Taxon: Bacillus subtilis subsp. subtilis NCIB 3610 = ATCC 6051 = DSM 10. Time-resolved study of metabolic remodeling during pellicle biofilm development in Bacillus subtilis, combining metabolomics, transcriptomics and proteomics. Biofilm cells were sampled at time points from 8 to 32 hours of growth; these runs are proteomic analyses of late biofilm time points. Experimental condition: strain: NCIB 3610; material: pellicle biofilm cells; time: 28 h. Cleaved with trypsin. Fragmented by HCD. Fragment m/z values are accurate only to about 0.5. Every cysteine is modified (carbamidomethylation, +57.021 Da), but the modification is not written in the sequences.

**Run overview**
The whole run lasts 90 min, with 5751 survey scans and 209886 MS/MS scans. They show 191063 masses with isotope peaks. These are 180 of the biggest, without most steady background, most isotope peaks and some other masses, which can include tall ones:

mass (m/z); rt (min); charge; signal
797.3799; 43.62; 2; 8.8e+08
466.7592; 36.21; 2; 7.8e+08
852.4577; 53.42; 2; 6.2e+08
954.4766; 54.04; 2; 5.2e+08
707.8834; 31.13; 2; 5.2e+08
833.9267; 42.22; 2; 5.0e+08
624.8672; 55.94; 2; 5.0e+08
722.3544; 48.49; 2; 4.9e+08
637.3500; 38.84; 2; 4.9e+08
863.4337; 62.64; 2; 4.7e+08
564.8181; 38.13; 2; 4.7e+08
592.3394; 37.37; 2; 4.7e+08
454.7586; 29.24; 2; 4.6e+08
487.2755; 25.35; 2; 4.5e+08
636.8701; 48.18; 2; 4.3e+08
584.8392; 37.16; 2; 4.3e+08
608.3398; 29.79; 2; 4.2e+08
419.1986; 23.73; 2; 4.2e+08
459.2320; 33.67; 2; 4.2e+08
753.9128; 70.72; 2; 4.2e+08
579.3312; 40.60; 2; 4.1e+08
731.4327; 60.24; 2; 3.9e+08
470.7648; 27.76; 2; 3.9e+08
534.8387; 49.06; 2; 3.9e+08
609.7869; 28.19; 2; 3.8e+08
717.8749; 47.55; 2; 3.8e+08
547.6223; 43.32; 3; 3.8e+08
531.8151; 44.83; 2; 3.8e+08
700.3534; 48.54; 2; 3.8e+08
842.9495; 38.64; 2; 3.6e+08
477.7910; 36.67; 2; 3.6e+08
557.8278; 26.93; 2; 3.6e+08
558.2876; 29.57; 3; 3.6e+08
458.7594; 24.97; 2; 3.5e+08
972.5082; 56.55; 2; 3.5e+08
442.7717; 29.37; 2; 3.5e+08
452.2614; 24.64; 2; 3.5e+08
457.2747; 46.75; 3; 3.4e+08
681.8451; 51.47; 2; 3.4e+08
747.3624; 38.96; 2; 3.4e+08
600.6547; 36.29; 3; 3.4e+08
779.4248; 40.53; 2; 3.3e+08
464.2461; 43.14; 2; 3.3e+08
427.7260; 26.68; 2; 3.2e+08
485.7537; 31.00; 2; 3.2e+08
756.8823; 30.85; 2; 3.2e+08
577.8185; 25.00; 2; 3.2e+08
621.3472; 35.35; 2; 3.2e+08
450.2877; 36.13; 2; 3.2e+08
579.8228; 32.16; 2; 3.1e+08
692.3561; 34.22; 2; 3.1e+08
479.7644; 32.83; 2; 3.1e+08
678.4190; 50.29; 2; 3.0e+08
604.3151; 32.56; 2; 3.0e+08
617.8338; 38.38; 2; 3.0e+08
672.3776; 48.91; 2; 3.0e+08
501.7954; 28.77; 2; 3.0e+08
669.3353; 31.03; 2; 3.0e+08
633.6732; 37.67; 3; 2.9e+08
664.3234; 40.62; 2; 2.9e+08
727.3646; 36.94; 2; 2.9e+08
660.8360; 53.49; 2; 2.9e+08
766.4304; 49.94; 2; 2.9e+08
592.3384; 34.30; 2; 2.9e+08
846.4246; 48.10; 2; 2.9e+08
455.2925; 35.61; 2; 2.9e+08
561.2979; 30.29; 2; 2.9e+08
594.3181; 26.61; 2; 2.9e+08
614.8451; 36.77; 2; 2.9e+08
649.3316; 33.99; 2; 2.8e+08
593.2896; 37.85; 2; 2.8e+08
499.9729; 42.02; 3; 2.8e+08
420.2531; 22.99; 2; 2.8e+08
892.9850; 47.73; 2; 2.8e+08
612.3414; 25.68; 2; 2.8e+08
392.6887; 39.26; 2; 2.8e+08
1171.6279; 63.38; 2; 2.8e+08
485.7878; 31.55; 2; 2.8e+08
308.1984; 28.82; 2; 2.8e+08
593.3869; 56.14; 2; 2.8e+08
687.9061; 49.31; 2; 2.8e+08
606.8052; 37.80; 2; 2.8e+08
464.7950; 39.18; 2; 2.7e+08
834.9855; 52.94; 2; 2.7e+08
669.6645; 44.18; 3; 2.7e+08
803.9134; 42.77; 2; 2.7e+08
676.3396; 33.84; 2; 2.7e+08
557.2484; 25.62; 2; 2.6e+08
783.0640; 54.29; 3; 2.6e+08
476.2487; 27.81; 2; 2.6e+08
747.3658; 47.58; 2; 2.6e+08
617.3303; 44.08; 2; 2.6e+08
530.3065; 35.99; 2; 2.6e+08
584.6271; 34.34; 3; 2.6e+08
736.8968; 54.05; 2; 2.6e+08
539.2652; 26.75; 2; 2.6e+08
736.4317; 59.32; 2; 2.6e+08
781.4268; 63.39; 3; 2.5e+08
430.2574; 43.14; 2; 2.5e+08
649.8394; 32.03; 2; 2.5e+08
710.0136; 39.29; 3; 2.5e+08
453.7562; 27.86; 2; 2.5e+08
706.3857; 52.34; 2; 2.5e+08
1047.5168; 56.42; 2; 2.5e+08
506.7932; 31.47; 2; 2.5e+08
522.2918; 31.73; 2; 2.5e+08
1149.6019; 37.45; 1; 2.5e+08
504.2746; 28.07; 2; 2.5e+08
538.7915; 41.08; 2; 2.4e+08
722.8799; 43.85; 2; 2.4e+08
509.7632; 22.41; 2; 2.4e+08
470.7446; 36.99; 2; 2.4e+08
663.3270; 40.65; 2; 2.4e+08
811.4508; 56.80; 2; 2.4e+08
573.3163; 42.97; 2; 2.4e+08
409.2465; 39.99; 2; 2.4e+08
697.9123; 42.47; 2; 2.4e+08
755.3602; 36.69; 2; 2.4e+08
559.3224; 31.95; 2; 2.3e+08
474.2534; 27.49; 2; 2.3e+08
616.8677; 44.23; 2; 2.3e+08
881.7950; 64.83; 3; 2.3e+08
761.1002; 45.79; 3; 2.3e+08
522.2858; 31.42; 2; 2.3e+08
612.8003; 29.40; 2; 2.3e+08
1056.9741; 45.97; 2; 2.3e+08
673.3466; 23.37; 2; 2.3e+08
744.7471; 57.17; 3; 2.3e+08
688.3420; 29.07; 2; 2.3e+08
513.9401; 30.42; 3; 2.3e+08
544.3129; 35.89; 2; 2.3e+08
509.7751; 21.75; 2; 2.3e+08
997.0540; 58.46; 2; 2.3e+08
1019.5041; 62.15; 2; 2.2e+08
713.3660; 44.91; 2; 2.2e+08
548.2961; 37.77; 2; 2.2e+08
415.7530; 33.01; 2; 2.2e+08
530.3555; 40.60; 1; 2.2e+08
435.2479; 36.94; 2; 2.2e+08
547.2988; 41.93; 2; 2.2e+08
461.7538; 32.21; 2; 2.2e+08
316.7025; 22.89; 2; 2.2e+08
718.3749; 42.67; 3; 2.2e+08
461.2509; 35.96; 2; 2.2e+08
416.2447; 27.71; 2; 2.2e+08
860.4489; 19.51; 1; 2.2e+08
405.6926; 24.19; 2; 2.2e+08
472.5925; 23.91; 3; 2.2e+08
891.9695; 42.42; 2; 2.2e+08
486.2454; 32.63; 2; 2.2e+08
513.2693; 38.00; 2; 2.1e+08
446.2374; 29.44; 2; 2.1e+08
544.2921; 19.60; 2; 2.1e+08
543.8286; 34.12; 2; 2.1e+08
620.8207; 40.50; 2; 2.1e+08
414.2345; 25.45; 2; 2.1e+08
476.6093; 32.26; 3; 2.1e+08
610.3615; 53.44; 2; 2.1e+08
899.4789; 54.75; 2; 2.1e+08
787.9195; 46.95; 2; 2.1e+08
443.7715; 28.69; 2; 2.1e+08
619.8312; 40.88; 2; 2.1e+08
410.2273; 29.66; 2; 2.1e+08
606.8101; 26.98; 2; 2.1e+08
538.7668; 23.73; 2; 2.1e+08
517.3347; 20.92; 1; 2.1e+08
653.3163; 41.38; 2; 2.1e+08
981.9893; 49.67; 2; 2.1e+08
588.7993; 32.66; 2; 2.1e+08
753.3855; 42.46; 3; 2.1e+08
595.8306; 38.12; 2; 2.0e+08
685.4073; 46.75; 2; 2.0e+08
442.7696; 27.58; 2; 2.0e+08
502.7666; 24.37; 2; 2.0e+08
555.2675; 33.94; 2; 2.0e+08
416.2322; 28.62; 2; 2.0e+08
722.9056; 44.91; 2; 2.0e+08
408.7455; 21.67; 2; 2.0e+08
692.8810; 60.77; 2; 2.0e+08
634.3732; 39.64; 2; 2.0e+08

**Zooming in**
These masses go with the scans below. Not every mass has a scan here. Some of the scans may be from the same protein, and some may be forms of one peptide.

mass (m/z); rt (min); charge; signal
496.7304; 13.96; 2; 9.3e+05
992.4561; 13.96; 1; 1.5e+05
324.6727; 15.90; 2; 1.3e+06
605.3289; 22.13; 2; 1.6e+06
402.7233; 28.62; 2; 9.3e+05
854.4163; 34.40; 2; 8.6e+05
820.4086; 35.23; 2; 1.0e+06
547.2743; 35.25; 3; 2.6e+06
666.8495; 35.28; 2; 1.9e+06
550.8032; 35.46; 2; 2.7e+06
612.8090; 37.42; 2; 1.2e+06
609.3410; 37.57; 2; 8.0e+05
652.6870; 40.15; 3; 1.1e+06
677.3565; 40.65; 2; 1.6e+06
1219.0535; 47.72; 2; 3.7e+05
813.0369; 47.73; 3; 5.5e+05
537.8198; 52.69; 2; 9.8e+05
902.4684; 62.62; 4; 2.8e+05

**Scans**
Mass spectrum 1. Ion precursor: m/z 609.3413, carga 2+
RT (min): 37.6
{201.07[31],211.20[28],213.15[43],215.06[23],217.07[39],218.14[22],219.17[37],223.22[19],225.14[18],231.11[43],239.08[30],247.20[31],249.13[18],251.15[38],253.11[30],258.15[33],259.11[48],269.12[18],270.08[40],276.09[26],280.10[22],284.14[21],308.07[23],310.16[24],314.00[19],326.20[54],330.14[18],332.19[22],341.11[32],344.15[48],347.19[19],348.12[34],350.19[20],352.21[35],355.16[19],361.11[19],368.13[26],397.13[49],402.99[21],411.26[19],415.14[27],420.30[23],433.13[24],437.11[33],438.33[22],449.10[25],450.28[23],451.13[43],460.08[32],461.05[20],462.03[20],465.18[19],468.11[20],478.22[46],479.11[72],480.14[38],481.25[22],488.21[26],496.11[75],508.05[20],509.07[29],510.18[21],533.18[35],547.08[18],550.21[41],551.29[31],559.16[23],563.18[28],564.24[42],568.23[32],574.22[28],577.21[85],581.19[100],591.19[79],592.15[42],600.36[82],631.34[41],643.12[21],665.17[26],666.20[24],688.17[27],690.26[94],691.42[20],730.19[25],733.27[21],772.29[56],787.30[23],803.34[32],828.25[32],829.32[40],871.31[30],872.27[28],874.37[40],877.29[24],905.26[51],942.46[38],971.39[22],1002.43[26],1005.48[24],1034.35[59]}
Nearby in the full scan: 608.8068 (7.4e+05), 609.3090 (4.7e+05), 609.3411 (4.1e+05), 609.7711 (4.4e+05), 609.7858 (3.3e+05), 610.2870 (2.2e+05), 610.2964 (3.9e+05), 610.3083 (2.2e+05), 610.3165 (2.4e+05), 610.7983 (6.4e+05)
Suggested sequence: ETIAILGATGSGK, near certain
Fragment annotation:
  231.11 b_2
  330.14 y_4-H2O
  344.15 b_3
  348.12 y_4
  397.13 b_4-H2O
  415.14 b_4
  449.10 y_5
  577.21 y_7
  600.36 precursor-H2O++
  690.26 y_8
  691.42 y_8 isotope
  803.34 y_9
  874.37 y_10

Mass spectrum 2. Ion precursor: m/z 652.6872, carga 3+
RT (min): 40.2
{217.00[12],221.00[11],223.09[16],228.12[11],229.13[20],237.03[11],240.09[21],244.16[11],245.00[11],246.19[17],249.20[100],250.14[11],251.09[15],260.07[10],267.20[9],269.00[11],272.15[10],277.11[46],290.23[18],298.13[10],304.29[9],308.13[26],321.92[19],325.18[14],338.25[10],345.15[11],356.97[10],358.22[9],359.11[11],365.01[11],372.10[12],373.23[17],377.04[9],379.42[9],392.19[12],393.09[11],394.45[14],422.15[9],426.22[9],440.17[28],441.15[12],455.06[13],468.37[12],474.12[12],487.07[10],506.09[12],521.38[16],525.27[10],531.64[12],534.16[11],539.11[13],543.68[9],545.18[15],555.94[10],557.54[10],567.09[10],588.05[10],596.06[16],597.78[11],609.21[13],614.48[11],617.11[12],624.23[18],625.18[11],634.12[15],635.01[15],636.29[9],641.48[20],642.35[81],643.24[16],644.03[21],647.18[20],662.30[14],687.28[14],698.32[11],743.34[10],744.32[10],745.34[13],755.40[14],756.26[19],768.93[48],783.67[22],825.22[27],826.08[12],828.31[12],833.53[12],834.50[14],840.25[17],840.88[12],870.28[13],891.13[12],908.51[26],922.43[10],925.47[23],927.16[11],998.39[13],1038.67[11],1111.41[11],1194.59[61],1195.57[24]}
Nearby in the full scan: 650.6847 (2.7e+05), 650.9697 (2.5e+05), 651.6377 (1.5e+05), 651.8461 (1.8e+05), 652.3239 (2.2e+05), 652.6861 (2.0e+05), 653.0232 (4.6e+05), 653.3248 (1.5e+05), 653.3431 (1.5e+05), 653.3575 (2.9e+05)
Suggested sequence: IYIDEKPVQDIPAEGLR, near certain
Fragment annotation:
  249.20 a_2
  277.11 b_2
  345.15 y_3
  474.12 y_4
  545.18 y_5
  597.78 y_11++
  642.35 y_6
  643.24 y_6 isotope
  744.32 b_6-H2O
  755.40 y_7
  998.39 y_9
  1194.59 y_11
  1195.57 y_11 isotope

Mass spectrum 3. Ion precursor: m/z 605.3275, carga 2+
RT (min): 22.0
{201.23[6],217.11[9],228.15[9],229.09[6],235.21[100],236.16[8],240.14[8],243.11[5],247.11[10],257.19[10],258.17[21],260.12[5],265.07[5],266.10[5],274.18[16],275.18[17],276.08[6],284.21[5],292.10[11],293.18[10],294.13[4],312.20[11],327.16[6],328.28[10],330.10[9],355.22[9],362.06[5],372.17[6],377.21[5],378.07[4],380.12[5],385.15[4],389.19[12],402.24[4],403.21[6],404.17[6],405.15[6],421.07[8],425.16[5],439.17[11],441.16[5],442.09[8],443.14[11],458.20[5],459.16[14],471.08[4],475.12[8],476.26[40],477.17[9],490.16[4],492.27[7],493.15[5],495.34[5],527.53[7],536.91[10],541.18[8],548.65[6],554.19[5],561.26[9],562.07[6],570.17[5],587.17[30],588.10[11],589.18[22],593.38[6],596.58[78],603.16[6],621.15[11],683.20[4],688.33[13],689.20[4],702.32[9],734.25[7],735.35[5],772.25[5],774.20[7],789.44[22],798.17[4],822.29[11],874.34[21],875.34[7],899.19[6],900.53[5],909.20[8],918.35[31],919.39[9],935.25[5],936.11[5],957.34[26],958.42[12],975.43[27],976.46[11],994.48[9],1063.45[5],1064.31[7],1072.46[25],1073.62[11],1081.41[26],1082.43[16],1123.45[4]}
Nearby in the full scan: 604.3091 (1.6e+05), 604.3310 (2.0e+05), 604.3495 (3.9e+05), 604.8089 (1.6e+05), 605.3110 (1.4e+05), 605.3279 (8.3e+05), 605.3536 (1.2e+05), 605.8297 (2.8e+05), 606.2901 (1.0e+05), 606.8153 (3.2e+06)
Suggested sequence: KYESIISNQK, near certain
Fragment annotation:
  257.19 y_2-H2O
  258.17 y_2-NH3
  274.18 b_2-H2O
  275.18 y_2
  292.10 b_2
  372.17 y_3-NH3
  389.19 y_3
  403.21 b_3-H2O
  404.17 b_3-NH3
  421.07 b_3
  458.20 y_4-H2O
  476.26 y_4
  477.17 y_4 isotope
  490.16 b_4-H2O
  541.18 y_9++
  589.18 y_5
  596.58 precursor-H2O++
  603.16 b_5-H2O
  621.15 b_5
  702.32 y_6
  734.25 b_6
  789.44 y_7
  900.53 y_8-H2O
  918.35 y_8
  919.39 y_8 isotope
  1081.41 y_9
  1082.43 y_9 isotope

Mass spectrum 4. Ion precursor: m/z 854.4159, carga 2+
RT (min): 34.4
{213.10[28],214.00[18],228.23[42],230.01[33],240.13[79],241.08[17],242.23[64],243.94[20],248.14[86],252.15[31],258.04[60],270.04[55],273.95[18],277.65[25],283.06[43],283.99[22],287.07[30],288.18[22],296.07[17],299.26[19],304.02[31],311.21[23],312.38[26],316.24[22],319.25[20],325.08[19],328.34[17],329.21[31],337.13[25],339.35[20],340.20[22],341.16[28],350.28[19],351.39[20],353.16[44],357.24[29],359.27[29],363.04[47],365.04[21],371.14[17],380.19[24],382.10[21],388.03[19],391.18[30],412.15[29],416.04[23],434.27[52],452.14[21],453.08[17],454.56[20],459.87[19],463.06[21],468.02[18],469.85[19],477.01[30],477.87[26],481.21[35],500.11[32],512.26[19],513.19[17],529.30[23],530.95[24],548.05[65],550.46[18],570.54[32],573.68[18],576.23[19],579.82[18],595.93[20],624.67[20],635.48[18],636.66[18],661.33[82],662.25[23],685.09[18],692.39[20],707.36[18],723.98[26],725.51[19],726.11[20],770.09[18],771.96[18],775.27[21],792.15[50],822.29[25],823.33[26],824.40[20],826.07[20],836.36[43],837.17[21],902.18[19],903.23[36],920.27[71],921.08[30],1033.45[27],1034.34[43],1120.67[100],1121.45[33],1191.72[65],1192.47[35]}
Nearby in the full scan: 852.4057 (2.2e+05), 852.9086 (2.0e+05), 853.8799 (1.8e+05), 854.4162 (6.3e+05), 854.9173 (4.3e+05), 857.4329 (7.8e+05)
Suggested sequence: GTEQTASIQMLNADTK, near certain
Fragment annotation:
  248.14 y_2
  270.04 b_3-H2O
  363.04 y_3
  416.04 b_4
  434.27 y_4
  500.11 b_5-NH3
  548.05 y_5
  661.33 y_6
  662.25 y_6 isotope
  775.27 y_7-NH3 or y_14++
  792.15 y_7
  826.07 y_15++
  920.27 y_8
  921.08 y_8 isotope
  1033.45 y_9
  1120.67 y_10
  1191.72 y_11

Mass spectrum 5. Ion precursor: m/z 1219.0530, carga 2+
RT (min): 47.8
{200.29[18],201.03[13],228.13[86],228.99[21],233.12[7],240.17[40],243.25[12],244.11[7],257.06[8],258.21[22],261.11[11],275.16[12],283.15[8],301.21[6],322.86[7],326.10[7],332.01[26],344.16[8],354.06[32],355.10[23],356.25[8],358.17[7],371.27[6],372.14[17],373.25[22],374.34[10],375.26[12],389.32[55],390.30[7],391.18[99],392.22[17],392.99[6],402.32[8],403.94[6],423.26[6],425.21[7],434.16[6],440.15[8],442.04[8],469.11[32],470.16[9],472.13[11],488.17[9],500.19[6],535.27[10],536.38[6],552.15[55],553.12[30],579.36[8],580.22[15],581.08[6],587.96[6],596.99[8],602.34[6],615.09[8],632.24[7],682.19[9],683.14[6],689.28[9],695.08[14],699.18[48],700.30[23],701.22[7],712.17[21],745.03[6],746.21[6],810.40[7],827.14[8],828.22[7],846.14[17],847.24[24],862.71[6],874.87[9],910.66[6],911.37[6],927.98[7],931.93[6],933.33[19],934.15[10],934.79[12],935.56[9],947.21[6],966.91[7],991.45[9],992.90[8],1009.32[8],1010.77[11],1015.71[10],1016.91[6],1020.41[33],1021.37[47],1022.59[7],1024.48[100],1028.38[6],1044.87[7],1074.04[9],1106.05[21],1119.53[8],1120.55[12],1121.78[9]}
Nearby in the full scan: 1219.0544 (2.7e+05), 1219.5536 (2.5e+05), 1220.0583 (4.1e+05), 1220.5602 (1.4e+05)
Suggested sequence: NLYPAANDQDDTVSSFFYNQK, near certain
Fragment annotation:
  228.13 b_2
  257.06 y_2-H2O
  275.16 y_2
  372.14 y_3-NH3
  373.25 b_3-H2O
  389.32 y_3
  390.30 y_3 isotope
  391.18 b_3
  392.22 b_3 isotope
  488.17 b_4
  535.27 y_4-NH3
  552.15 y_4
  682.19 y_5-NH3
  699.18 y_5
  700.30 y_5 isotope
  846.14 y_6
  933.33 y_7
  934.15 y_7 isotope
  1020.41 y_8
  1119.53 y_9

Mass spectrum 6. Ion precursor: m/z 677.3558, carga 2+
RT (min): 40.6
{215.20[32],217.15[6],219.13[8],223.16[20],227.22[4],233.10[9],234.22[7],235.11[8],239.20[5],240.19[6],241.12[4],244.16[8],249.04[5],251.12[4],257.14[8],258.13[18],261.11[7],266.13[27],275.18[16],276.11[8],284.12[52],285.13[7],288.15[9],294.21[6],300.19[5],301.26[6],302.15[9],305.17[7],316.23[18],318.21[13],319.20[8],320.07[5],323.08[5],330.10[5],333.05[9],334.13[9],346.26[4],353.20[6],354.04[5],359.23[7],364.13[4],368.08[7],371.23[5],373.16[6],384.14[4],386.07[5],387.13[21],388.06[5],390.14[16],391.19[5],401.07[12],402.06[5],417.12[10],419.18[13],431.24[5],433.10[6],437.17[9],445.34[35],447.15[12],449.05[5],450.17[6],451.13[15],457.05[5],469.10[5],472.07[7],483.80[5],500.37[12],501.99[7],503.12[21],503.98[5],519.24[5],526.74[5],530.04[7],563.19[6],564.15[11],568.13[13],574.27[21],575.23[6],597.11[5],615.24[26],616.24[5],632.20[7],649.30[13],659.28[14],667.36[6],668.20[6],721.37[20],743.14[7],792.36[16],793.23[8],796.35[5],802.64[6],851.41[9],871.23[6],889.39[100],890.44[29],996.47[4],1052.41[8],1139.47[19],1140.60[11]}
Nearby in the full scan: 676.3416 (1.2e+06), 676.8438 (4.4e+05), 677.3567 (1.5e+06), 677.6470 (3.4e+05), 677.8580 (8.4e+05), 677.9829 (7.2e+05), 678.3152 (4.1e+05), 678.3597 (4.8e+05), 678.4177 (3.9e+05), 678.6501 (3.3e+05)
Suggested sequence: LTSYPAFALDQK, near certain
Fragment annotation:
  215.20 b_2
  257.14 y_2-H2O
  258.13 y_2-NH3
  275.18 y_2
  284.12 b_3-H2O
  302.15 b_3
  373.16 y_3-NH3
  390.14 y_3
  391.19 y_3 isotope
  437.17 a_4
  445.34 y_8++
  447.15 b_4-H2O
  503.12 y_4
  503.98 y_4 isotope
  526.74 y_9++
  574.27 y_5
  575.23 y_5 isotope
  615.24 b_6-H2O
  616.24 b_6-H2O isotope
  721.37 y_6
  792.36 y_7
  793.23 y_7 isotope
  851.41 b_8
  889.39 y_8
  890.44 y_8 isotope
  1052.41 y_9
  1139.47 y_10
  1140.60 y_10 isotope

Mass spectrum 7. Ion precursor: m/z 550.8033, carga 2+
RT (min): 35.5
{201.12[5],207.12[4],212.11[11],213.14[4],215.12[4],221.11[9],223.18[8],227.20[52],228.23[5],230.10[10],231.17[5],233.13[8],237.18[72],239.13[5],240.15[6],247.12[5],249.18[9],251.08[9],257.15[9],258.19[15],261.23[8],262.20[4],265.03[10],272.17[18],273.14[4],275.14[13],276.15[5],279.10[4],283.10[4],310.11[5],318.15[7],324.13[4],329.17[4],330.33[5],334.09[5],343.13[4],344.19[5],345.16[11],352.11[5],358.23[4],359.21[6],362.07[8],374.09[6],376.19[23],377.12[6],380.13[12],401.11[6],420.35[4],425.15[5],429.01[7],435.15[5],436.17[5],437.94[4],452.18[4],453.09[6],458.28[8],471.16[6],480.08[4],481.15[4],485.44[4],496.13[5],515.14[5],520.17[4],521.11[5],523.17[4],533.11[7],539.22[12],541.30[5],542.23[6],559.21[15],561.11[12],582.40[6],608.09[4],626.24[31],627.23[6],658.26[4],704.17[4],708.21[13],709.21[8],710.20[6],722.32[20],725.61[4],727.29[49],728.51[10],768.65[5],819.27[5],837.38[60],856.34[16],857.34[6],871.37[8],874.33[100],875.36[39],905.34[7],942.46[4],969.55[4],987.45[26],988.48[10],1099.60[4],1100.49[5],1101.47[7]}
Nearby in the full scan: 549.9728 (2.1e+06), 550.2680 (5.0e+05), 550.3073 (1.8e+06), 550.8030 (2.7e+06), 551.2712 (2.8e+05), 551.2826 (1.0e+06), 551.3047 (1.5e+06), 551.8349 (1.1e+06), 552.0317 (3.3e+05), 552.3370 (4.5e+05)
Suggested sequence: ILFTSYTQK, near certain
Fragment annotation:
  227.20 b_2
  257.15 y_2-H2O
  261.23 y_4-H2O++
  275.14 y_2
  374.09 b_3
  376.19 y_3
  377.12 y_3 isotope
  539.22 y_4
  626.24 y_5
  627.23 y_5 isotope
  727.29 y_6
  856.34 y_7-H2O
  874.33 y_7
  875.36 y_7 isotope
  987.45 y_8
  988.48 y_8 isotope

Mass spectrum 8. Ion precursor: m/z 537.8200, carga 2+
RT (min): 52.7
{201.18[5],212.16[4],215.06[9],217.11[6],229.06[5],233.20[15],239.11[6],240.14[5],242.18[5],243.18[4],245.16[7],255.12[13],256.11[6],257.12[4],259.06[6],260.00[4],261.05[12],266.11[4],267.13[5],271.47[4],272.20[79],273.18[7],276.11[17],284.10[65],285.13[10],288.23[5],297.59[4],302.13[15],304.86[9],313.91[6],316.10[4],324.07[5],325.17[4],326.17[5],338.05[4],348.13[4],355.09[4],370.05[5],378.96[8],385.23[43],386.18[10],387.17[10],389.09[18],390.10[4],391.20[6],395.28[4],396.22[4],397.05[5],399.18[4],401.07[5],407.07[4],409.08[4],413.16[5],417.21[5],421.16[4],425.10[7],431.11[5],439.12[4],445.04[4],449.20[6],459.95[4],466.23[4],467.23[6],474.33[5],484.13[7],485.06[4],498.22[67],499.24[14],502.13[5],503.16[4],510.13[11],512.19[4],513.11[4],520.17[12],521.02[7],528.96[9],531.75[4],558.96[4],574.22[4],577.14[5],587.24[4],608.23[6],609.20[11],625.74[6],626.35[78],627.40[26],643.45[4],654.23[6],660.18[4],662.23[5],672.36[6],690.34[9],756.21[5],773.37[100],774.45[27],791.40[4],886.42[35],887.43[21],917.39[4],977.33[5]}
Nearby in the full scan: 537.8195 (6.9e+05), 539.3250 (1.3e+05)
Suggested sequence: STLFQLIPR, near certain
Fragment annotation:
  255.12 y_2-NH3
  272.20 y_2
  284.10 b_3-H2O
  302.13 b_3
  385.23 y_3
  386.18 y_3 isotope
  387.17 y_6++
  449.20 b_4
  498.22 y_4
  499.24 y_4 isotope
  528.96 precursor-H2O++
  626.35 y_5
  627.40 y_5 isotope
  672.36 b_6-H2O
  690.34 b_6
  773.37 y_6
  774.45 y_6 isotope
  886.42 y_7
  887.43 y_7 isotope

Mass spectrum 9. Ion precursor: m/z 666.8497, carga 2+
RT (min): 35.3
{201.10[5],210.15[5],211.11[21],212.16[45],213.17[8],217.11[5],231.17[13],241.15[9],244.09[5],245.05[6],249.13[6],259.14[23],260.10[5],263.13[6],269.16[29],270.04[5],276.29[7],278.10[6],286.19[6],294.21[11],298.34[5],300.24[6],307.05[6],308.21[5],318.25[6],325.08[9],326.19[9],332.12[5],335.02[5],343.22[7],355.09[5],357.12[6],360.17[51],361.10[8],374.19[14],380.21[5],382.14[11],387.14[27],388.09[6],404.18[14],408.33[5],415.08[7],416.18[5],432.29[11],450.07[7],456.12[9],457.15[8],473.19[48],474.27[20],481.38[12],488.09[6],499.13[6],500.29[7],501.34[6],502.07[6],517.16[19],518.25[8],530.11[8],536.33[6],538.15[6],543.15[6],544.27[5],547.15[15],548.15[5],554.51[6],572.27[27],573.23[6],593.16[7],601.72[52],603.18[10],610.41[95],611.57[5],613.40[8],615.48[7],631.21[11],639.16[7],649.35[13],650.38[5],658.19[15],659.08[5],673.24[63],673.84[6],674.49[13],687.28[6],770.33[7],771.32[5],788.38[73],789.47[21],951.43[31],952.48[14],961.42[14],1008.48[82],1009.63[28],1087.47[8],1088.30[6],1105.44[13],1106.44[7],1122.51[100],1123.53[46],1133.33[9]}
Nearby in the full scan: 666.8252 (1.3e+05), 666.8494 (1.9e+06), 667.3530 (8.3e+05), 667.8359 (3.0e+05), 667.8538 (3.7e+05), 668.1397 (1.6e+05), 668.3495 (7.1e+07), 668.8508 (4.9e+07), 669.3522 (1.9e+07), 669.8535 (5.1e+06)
Suggested sequence: LPNGYDTVLGQR, near certain
Fragment annotation:
  211.11 b_2
  286.19 y_2-NH3
  307.05 b_3-H2O
  325.08 b_3
  343.22 y_3-NH3
  360.17 y_3
  361.10 y_3 isotope
  382.14 b_4
  456.12 y_4-NH3
  473.19 y_4
  474.27 y_4 isotope
  517.16 a_5
  572.27 y_5
  573.23 y_5 isotope
  610.41 y_11++
  673.24 y_6
  770.33 y_7-H2O
  788.38 y_7
  789.47 y_7 isotope
  951.43 y_8
  952.48 y_8 isotope
  1008.48 y_9
  1009.63 y_9 isotope
  1105.44 y_10-NH3
  1106.44 y_10-NH3 isotope
  1122.51 y_10
  1123.53 y_10 isotope

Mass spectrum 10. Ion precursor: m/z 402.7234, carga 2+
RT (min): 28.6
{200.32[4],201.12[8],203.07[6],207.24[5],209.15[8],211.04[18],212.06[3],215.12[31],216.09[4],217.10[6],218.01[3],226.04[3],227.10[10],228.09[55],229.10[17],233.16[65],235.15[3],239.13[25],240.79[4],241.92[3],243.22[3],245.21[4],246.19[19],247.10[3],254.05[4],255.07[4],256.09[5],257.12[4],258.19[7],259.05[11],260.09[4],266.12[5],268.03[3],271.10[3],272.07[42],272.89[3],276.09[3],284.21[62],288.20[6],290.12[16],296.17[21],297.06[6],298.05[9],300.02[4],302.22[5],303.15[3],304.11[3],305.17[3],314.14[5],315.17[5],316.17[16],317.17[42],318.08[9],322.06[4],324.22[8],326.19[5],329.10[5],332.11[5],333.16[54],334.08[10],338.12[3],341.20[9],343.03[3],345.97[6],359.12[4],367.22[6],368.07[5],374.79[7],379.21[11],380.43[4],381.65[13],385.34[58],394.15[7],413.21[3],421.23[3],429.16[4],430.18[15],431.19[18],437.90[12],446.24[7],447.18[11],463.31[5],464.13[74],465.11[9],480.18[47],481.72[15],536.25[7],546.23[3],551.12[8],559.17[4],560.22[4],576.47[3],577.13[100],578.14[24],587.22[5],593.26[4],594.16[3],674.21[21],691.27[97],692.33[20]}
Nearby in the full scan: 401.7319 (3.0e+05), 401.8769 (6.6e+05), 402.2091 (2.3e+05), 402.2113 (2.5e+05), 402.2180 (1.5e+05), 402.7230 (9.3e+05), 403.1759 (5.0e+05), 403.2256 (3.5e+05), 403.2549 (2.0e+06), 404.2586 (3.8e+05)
Suggested sequence: INIMSAR, near certain
Fragment annotation:
  211.04 b_2-NH3
  228.09 b_2
  246.19 y_2
  324.22 b_3-NH3
  333.16 y_3
  341.20 b_3
  447.18 y_4-NH3
  464.13 y_4
  465.11 y_4 isotope
  577.13 y_5
  578.14 y_5 isotope
  691.27 y_6
  692.33 y_6 isotope

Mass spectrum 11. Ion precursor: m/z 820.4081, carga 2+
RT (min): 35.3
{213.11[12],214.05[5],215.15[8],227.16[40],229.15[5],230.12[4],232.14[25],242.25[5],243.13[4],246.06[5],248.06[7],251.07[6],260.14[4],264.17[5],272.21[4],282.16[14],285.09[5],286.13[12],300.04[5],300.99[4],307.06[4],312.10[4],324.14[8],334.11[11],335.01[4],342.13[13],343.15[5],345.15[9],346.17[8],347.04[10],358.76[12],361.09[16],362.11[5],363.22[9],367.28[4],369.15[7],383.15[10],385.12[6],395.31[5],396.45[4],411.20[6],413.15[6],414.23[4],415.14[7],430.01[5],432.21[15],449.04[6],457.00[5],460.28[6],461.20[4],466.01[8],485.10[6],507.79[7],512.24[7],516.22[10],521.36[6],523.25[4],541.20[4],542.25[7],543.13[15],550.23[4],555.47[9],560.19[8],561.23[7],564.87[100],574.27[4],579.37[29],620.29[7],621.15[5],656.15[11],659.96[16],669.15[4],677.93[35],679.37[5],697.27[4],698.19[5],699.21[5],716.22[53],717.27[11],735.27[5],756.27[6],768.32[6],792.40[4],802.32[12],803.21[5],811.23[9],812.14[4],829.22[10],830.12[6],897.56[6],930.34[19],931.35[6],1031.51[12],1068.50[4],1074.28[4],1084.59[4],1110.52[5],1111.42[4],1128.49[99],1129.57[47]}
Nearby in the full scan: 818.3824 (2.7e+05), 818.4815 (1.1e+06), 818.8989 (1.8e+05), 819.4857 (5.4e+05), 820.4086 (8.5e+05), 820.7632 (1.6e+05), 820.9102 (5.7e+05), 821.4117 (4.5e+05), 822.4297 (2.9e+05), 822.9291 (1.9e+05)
Suggested sequence: GIDPEPTTIHFAEGR, near certain
Fragment annotation:
  232.14 y_2
  286.13 b_3
  361.09 y_3
  362.11 y_3 isotope
  383.15 b_4
  432.21 y_4
  466.01 y_8++
  512.24 b_5
  516.22 y_9++
  564.87 y_10++
  579.37 y_5
  677.93 y_12++
  716.22 y_6
  717.27 y_6 isotope
  930.34 y_8
  931.35 y_8 isotope
  1031.51 y_9
  1110.52 y_10-H2O
  1111.42 y_10-H2O isotope
  1128.49 y_10
  1129.57 y_10 isotope

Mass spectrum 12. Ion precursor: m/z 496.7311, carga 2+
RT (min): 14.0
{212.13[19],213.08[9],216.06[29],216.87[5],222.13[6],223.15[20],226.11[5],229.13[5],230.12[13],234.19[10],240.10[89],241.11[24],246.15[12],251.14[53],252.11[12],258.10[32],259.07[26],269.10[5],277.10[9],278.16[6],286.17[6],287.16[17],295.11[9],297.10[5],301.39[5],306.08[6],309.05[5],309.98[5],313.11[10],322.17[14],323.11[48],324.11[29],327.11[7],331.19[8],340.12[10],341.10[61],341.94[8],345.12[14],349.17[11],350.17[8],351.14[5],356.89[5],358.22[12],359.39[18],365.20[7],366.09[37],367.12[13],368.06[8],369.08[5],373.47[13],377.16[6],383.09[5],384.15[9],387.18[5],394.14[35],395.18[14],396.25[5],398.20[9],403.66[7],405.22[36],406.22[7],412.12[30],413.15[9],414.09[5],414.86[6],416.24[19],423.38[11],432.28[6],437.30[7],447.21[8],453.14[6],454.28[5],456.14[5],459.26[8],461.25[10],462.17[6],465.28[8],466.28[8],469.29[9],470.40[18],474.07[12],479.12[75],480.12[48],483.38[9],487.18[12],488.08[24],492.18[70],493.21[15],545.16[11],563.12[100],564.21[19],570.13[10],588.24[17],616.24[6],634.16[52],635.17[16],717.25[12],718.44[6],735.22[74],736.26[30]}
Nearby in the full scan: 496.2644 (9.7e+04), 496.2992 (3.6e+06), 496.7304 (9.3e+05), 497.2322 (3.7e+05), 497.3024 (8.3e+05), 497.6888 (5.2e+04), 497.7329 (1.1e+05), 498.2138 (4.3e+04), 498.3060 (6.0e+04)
Suggested sequence: EQTAASKEE, near certain
Fragment annotation:
  230.12 a_2
  240.10 b_2-H2O
  258.10 b_2
  277.10 y_2
  331.19 a_3
  341.10 b_3-H2O
  387.18 y_3-H2O
  405.22 y_3
  406.22 y_3 isotope
  412.12 b_4-H2O
  413.15 b_4-H2O isotope
  492.18 y_4
  493.21 y_4 isotope
  563.12 y_5
  564.21 y_5 isotope
  570.13 b_6-H2O
  588.24 b_6
  616.24 y_6-H2O
  634.16 y_6
  635.17 y_6 isotope
  735.22 y_7
  736.26 y_7 isotope

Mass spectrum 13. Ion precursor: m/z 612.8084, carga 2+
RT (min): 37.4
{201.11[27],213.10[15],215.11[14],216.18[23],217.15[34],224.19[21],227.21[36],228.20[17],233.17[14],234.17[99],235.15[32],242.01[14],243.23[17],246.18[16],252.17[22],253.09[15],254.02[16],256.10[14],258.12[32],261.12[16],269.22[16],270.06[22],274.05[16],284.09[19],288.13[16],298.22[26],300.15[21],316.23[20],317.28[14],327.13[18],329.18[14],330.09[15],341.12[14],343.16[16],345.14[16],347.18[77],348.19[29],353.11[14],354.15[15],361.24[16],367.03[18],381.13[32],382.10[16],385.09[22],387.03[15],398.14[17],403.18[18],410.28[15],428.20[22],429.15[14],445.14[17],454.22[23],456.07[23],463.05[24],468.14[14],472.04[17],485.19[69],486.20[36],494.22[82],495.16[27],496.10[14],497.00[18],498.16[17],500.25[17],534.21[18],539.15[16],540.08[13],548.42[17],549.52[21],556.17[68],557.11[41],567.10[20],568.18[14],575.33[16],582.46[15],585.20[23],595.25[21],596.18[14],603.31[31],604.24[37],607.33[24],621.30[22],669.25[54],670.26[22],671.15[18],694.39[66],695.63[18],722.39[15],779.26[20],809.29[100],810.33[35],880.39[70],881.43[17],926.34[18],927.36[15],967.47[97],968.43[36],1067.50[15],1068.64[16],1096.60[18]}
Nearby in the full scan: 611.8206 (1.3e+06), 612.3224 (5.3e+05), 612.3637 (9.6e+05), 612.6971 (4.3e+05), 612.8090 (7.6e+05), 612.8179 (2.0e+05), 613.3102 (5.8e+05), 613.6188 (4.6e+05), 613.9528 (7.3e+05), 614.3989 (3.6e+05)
Suggested sequence: GAESADSLFLSK, near certain
Fragment annotation:
  234.17 y_2
  258.12 b_3
  327.13 b_4-H2O
  329.18 y_3-H2O
  345.14 b_4
  347.18 y_3
  398.14 b_5-H2O
  494.22 y_4
  495.16 y_4 isotope
  604.24 precursor-H2O++
  607.33 y_5
  694.39 y_6
  809.29 y_7
  810.33 y_7 isotope
  880.39 y_8
  881.43 y_8 isotope
  967.47 y_9
  968.43 y_9 isotope
  1096.60 y_10

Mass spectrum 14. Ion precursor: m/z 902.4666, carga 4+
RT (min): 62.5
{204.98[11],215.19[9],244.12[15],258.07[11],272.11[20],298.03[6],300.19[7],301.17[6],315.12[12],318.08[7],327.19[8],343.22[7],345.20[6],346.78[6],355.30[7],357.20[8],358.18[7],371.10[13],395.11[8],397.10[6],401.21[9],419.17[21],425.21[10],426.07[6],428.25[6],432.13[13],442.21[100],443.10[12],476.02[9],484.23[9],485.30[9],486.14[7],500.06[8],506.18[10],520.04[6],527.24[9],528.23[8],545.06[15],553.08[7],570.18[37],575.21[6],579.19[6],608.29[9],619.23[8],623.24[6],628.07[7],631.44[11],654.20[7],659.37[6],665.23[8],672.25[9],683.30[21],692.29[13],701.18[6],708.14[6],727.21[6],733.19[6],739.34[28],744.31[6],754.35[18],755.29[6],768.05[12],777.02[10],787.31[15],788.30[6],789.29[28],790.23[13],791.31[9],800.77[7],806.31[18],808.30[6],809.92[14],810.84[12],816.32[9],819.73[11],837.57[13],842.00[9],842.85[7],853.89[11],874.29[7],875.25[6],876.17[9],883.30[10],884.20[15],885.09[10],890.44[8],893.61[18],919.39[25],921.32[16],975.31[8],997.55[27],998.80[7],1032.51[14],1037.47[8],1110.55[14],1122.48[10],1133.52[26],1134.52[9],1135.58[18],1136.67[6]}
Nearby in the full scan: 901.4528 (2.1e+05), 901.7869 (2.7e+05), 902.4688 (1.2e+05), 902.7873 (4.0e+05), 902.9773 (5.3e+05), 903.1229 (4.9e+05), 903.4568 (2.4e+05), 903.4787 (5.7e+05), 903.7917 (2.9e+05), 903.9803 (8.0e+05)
Suggested sequence: none found

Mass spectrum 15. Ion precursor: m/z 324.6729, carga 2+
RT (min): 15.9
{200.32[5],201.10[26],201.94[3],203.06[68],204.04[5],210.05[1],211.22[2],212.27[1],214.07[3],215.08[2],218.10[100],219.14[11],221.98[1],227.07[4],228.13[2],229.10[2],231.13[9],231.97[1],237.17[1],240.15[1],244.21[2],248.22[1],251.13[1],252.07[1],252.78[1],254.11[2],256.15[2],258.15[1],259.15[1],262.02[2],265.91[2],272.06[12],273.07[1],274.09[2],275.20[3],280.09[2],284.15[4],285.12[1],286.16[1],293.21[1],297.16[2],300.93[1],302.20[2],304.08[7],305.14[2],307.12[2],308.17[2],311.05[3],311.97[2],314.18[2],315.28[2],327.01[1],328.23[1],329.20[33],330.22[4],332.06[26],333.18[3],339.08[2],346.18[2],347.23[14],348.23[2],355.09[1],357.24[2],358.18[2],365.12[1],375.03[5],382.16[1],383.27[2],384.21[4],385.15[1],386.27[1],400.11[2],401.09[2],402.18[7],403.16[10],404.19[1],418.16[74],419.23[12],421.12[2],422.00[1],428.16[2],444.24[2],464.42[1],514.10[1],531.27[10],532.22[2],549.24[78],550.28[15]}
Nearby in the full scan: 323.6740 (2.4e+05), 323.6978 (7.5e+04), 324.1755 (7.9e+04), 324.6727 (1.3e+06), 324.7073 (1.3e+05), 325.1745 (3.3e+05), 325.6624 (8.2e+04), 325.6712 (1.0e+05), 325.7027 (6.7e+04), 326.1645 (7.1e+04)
Suggested sequence: no peptide assigned

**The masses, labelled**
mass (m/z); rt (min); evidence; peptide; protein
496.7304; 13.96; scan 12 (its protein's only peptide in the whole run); EQTAASKEE; yceF (rests on one peptide)
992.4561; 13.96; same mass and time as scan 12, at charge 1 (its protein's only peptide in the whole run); EQTAASKEE; yceF (rests on one peptide)
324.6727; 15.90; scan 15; unlabelled; -
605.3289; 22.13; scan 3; KYESIISNQK; ydjN
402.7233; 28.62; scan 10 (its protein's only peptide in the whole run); INIMSAR; yfmI (rests on one peptide)
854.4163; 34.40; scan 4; GTEQTASIQMLNADTK; ydjN
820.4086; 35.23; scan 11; GIDPEPTTIHFAEGR; ydjN
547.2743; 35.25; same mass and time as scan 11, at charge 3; GIDPEPTTIHFAEGR; ydjN
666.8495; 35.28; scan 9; LPNGYDTVLGQR; yfiB
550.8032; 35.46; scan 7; ILFTSYTQK; ydjN
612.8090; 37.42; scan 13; GAESADSLFLSK; ydjN
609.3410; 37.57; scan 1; ETIAILGATGSGK; yfiB
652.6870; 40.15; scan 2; IYIDEKPVQDIPAEGLR; yfiB
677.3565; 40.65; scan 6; LTSYPAFALDQK; ydjN
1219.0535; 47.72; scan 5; NLYPAANDQDDTVSSFFYNQK; ydjN
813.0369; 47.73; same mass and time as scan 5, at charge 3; NLYPAANDQDDTVSSFFYNQK; ydjN
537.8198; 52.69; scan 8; STLFQLIPR; yfiB
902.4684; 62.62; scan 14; unlabelled; -

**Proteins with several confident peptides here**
- Scans 1, 2, 8 and 9: 4 peptides of Uncharacterized ABC transporter ATP-binding protein YfiB (yfiB, P54718). These scans cover residues 358-379, 388-404 and 453-464 of its 573 residues.
- Scans 3, 4, 5, 6, 7, 11 and 13: 7 peptides of Uncharacterized protein YdjN (ydjN, O34353). These scans cover residues 71-82, 115-126, 157-177, 202-216 and 242-276 of its 348 residues.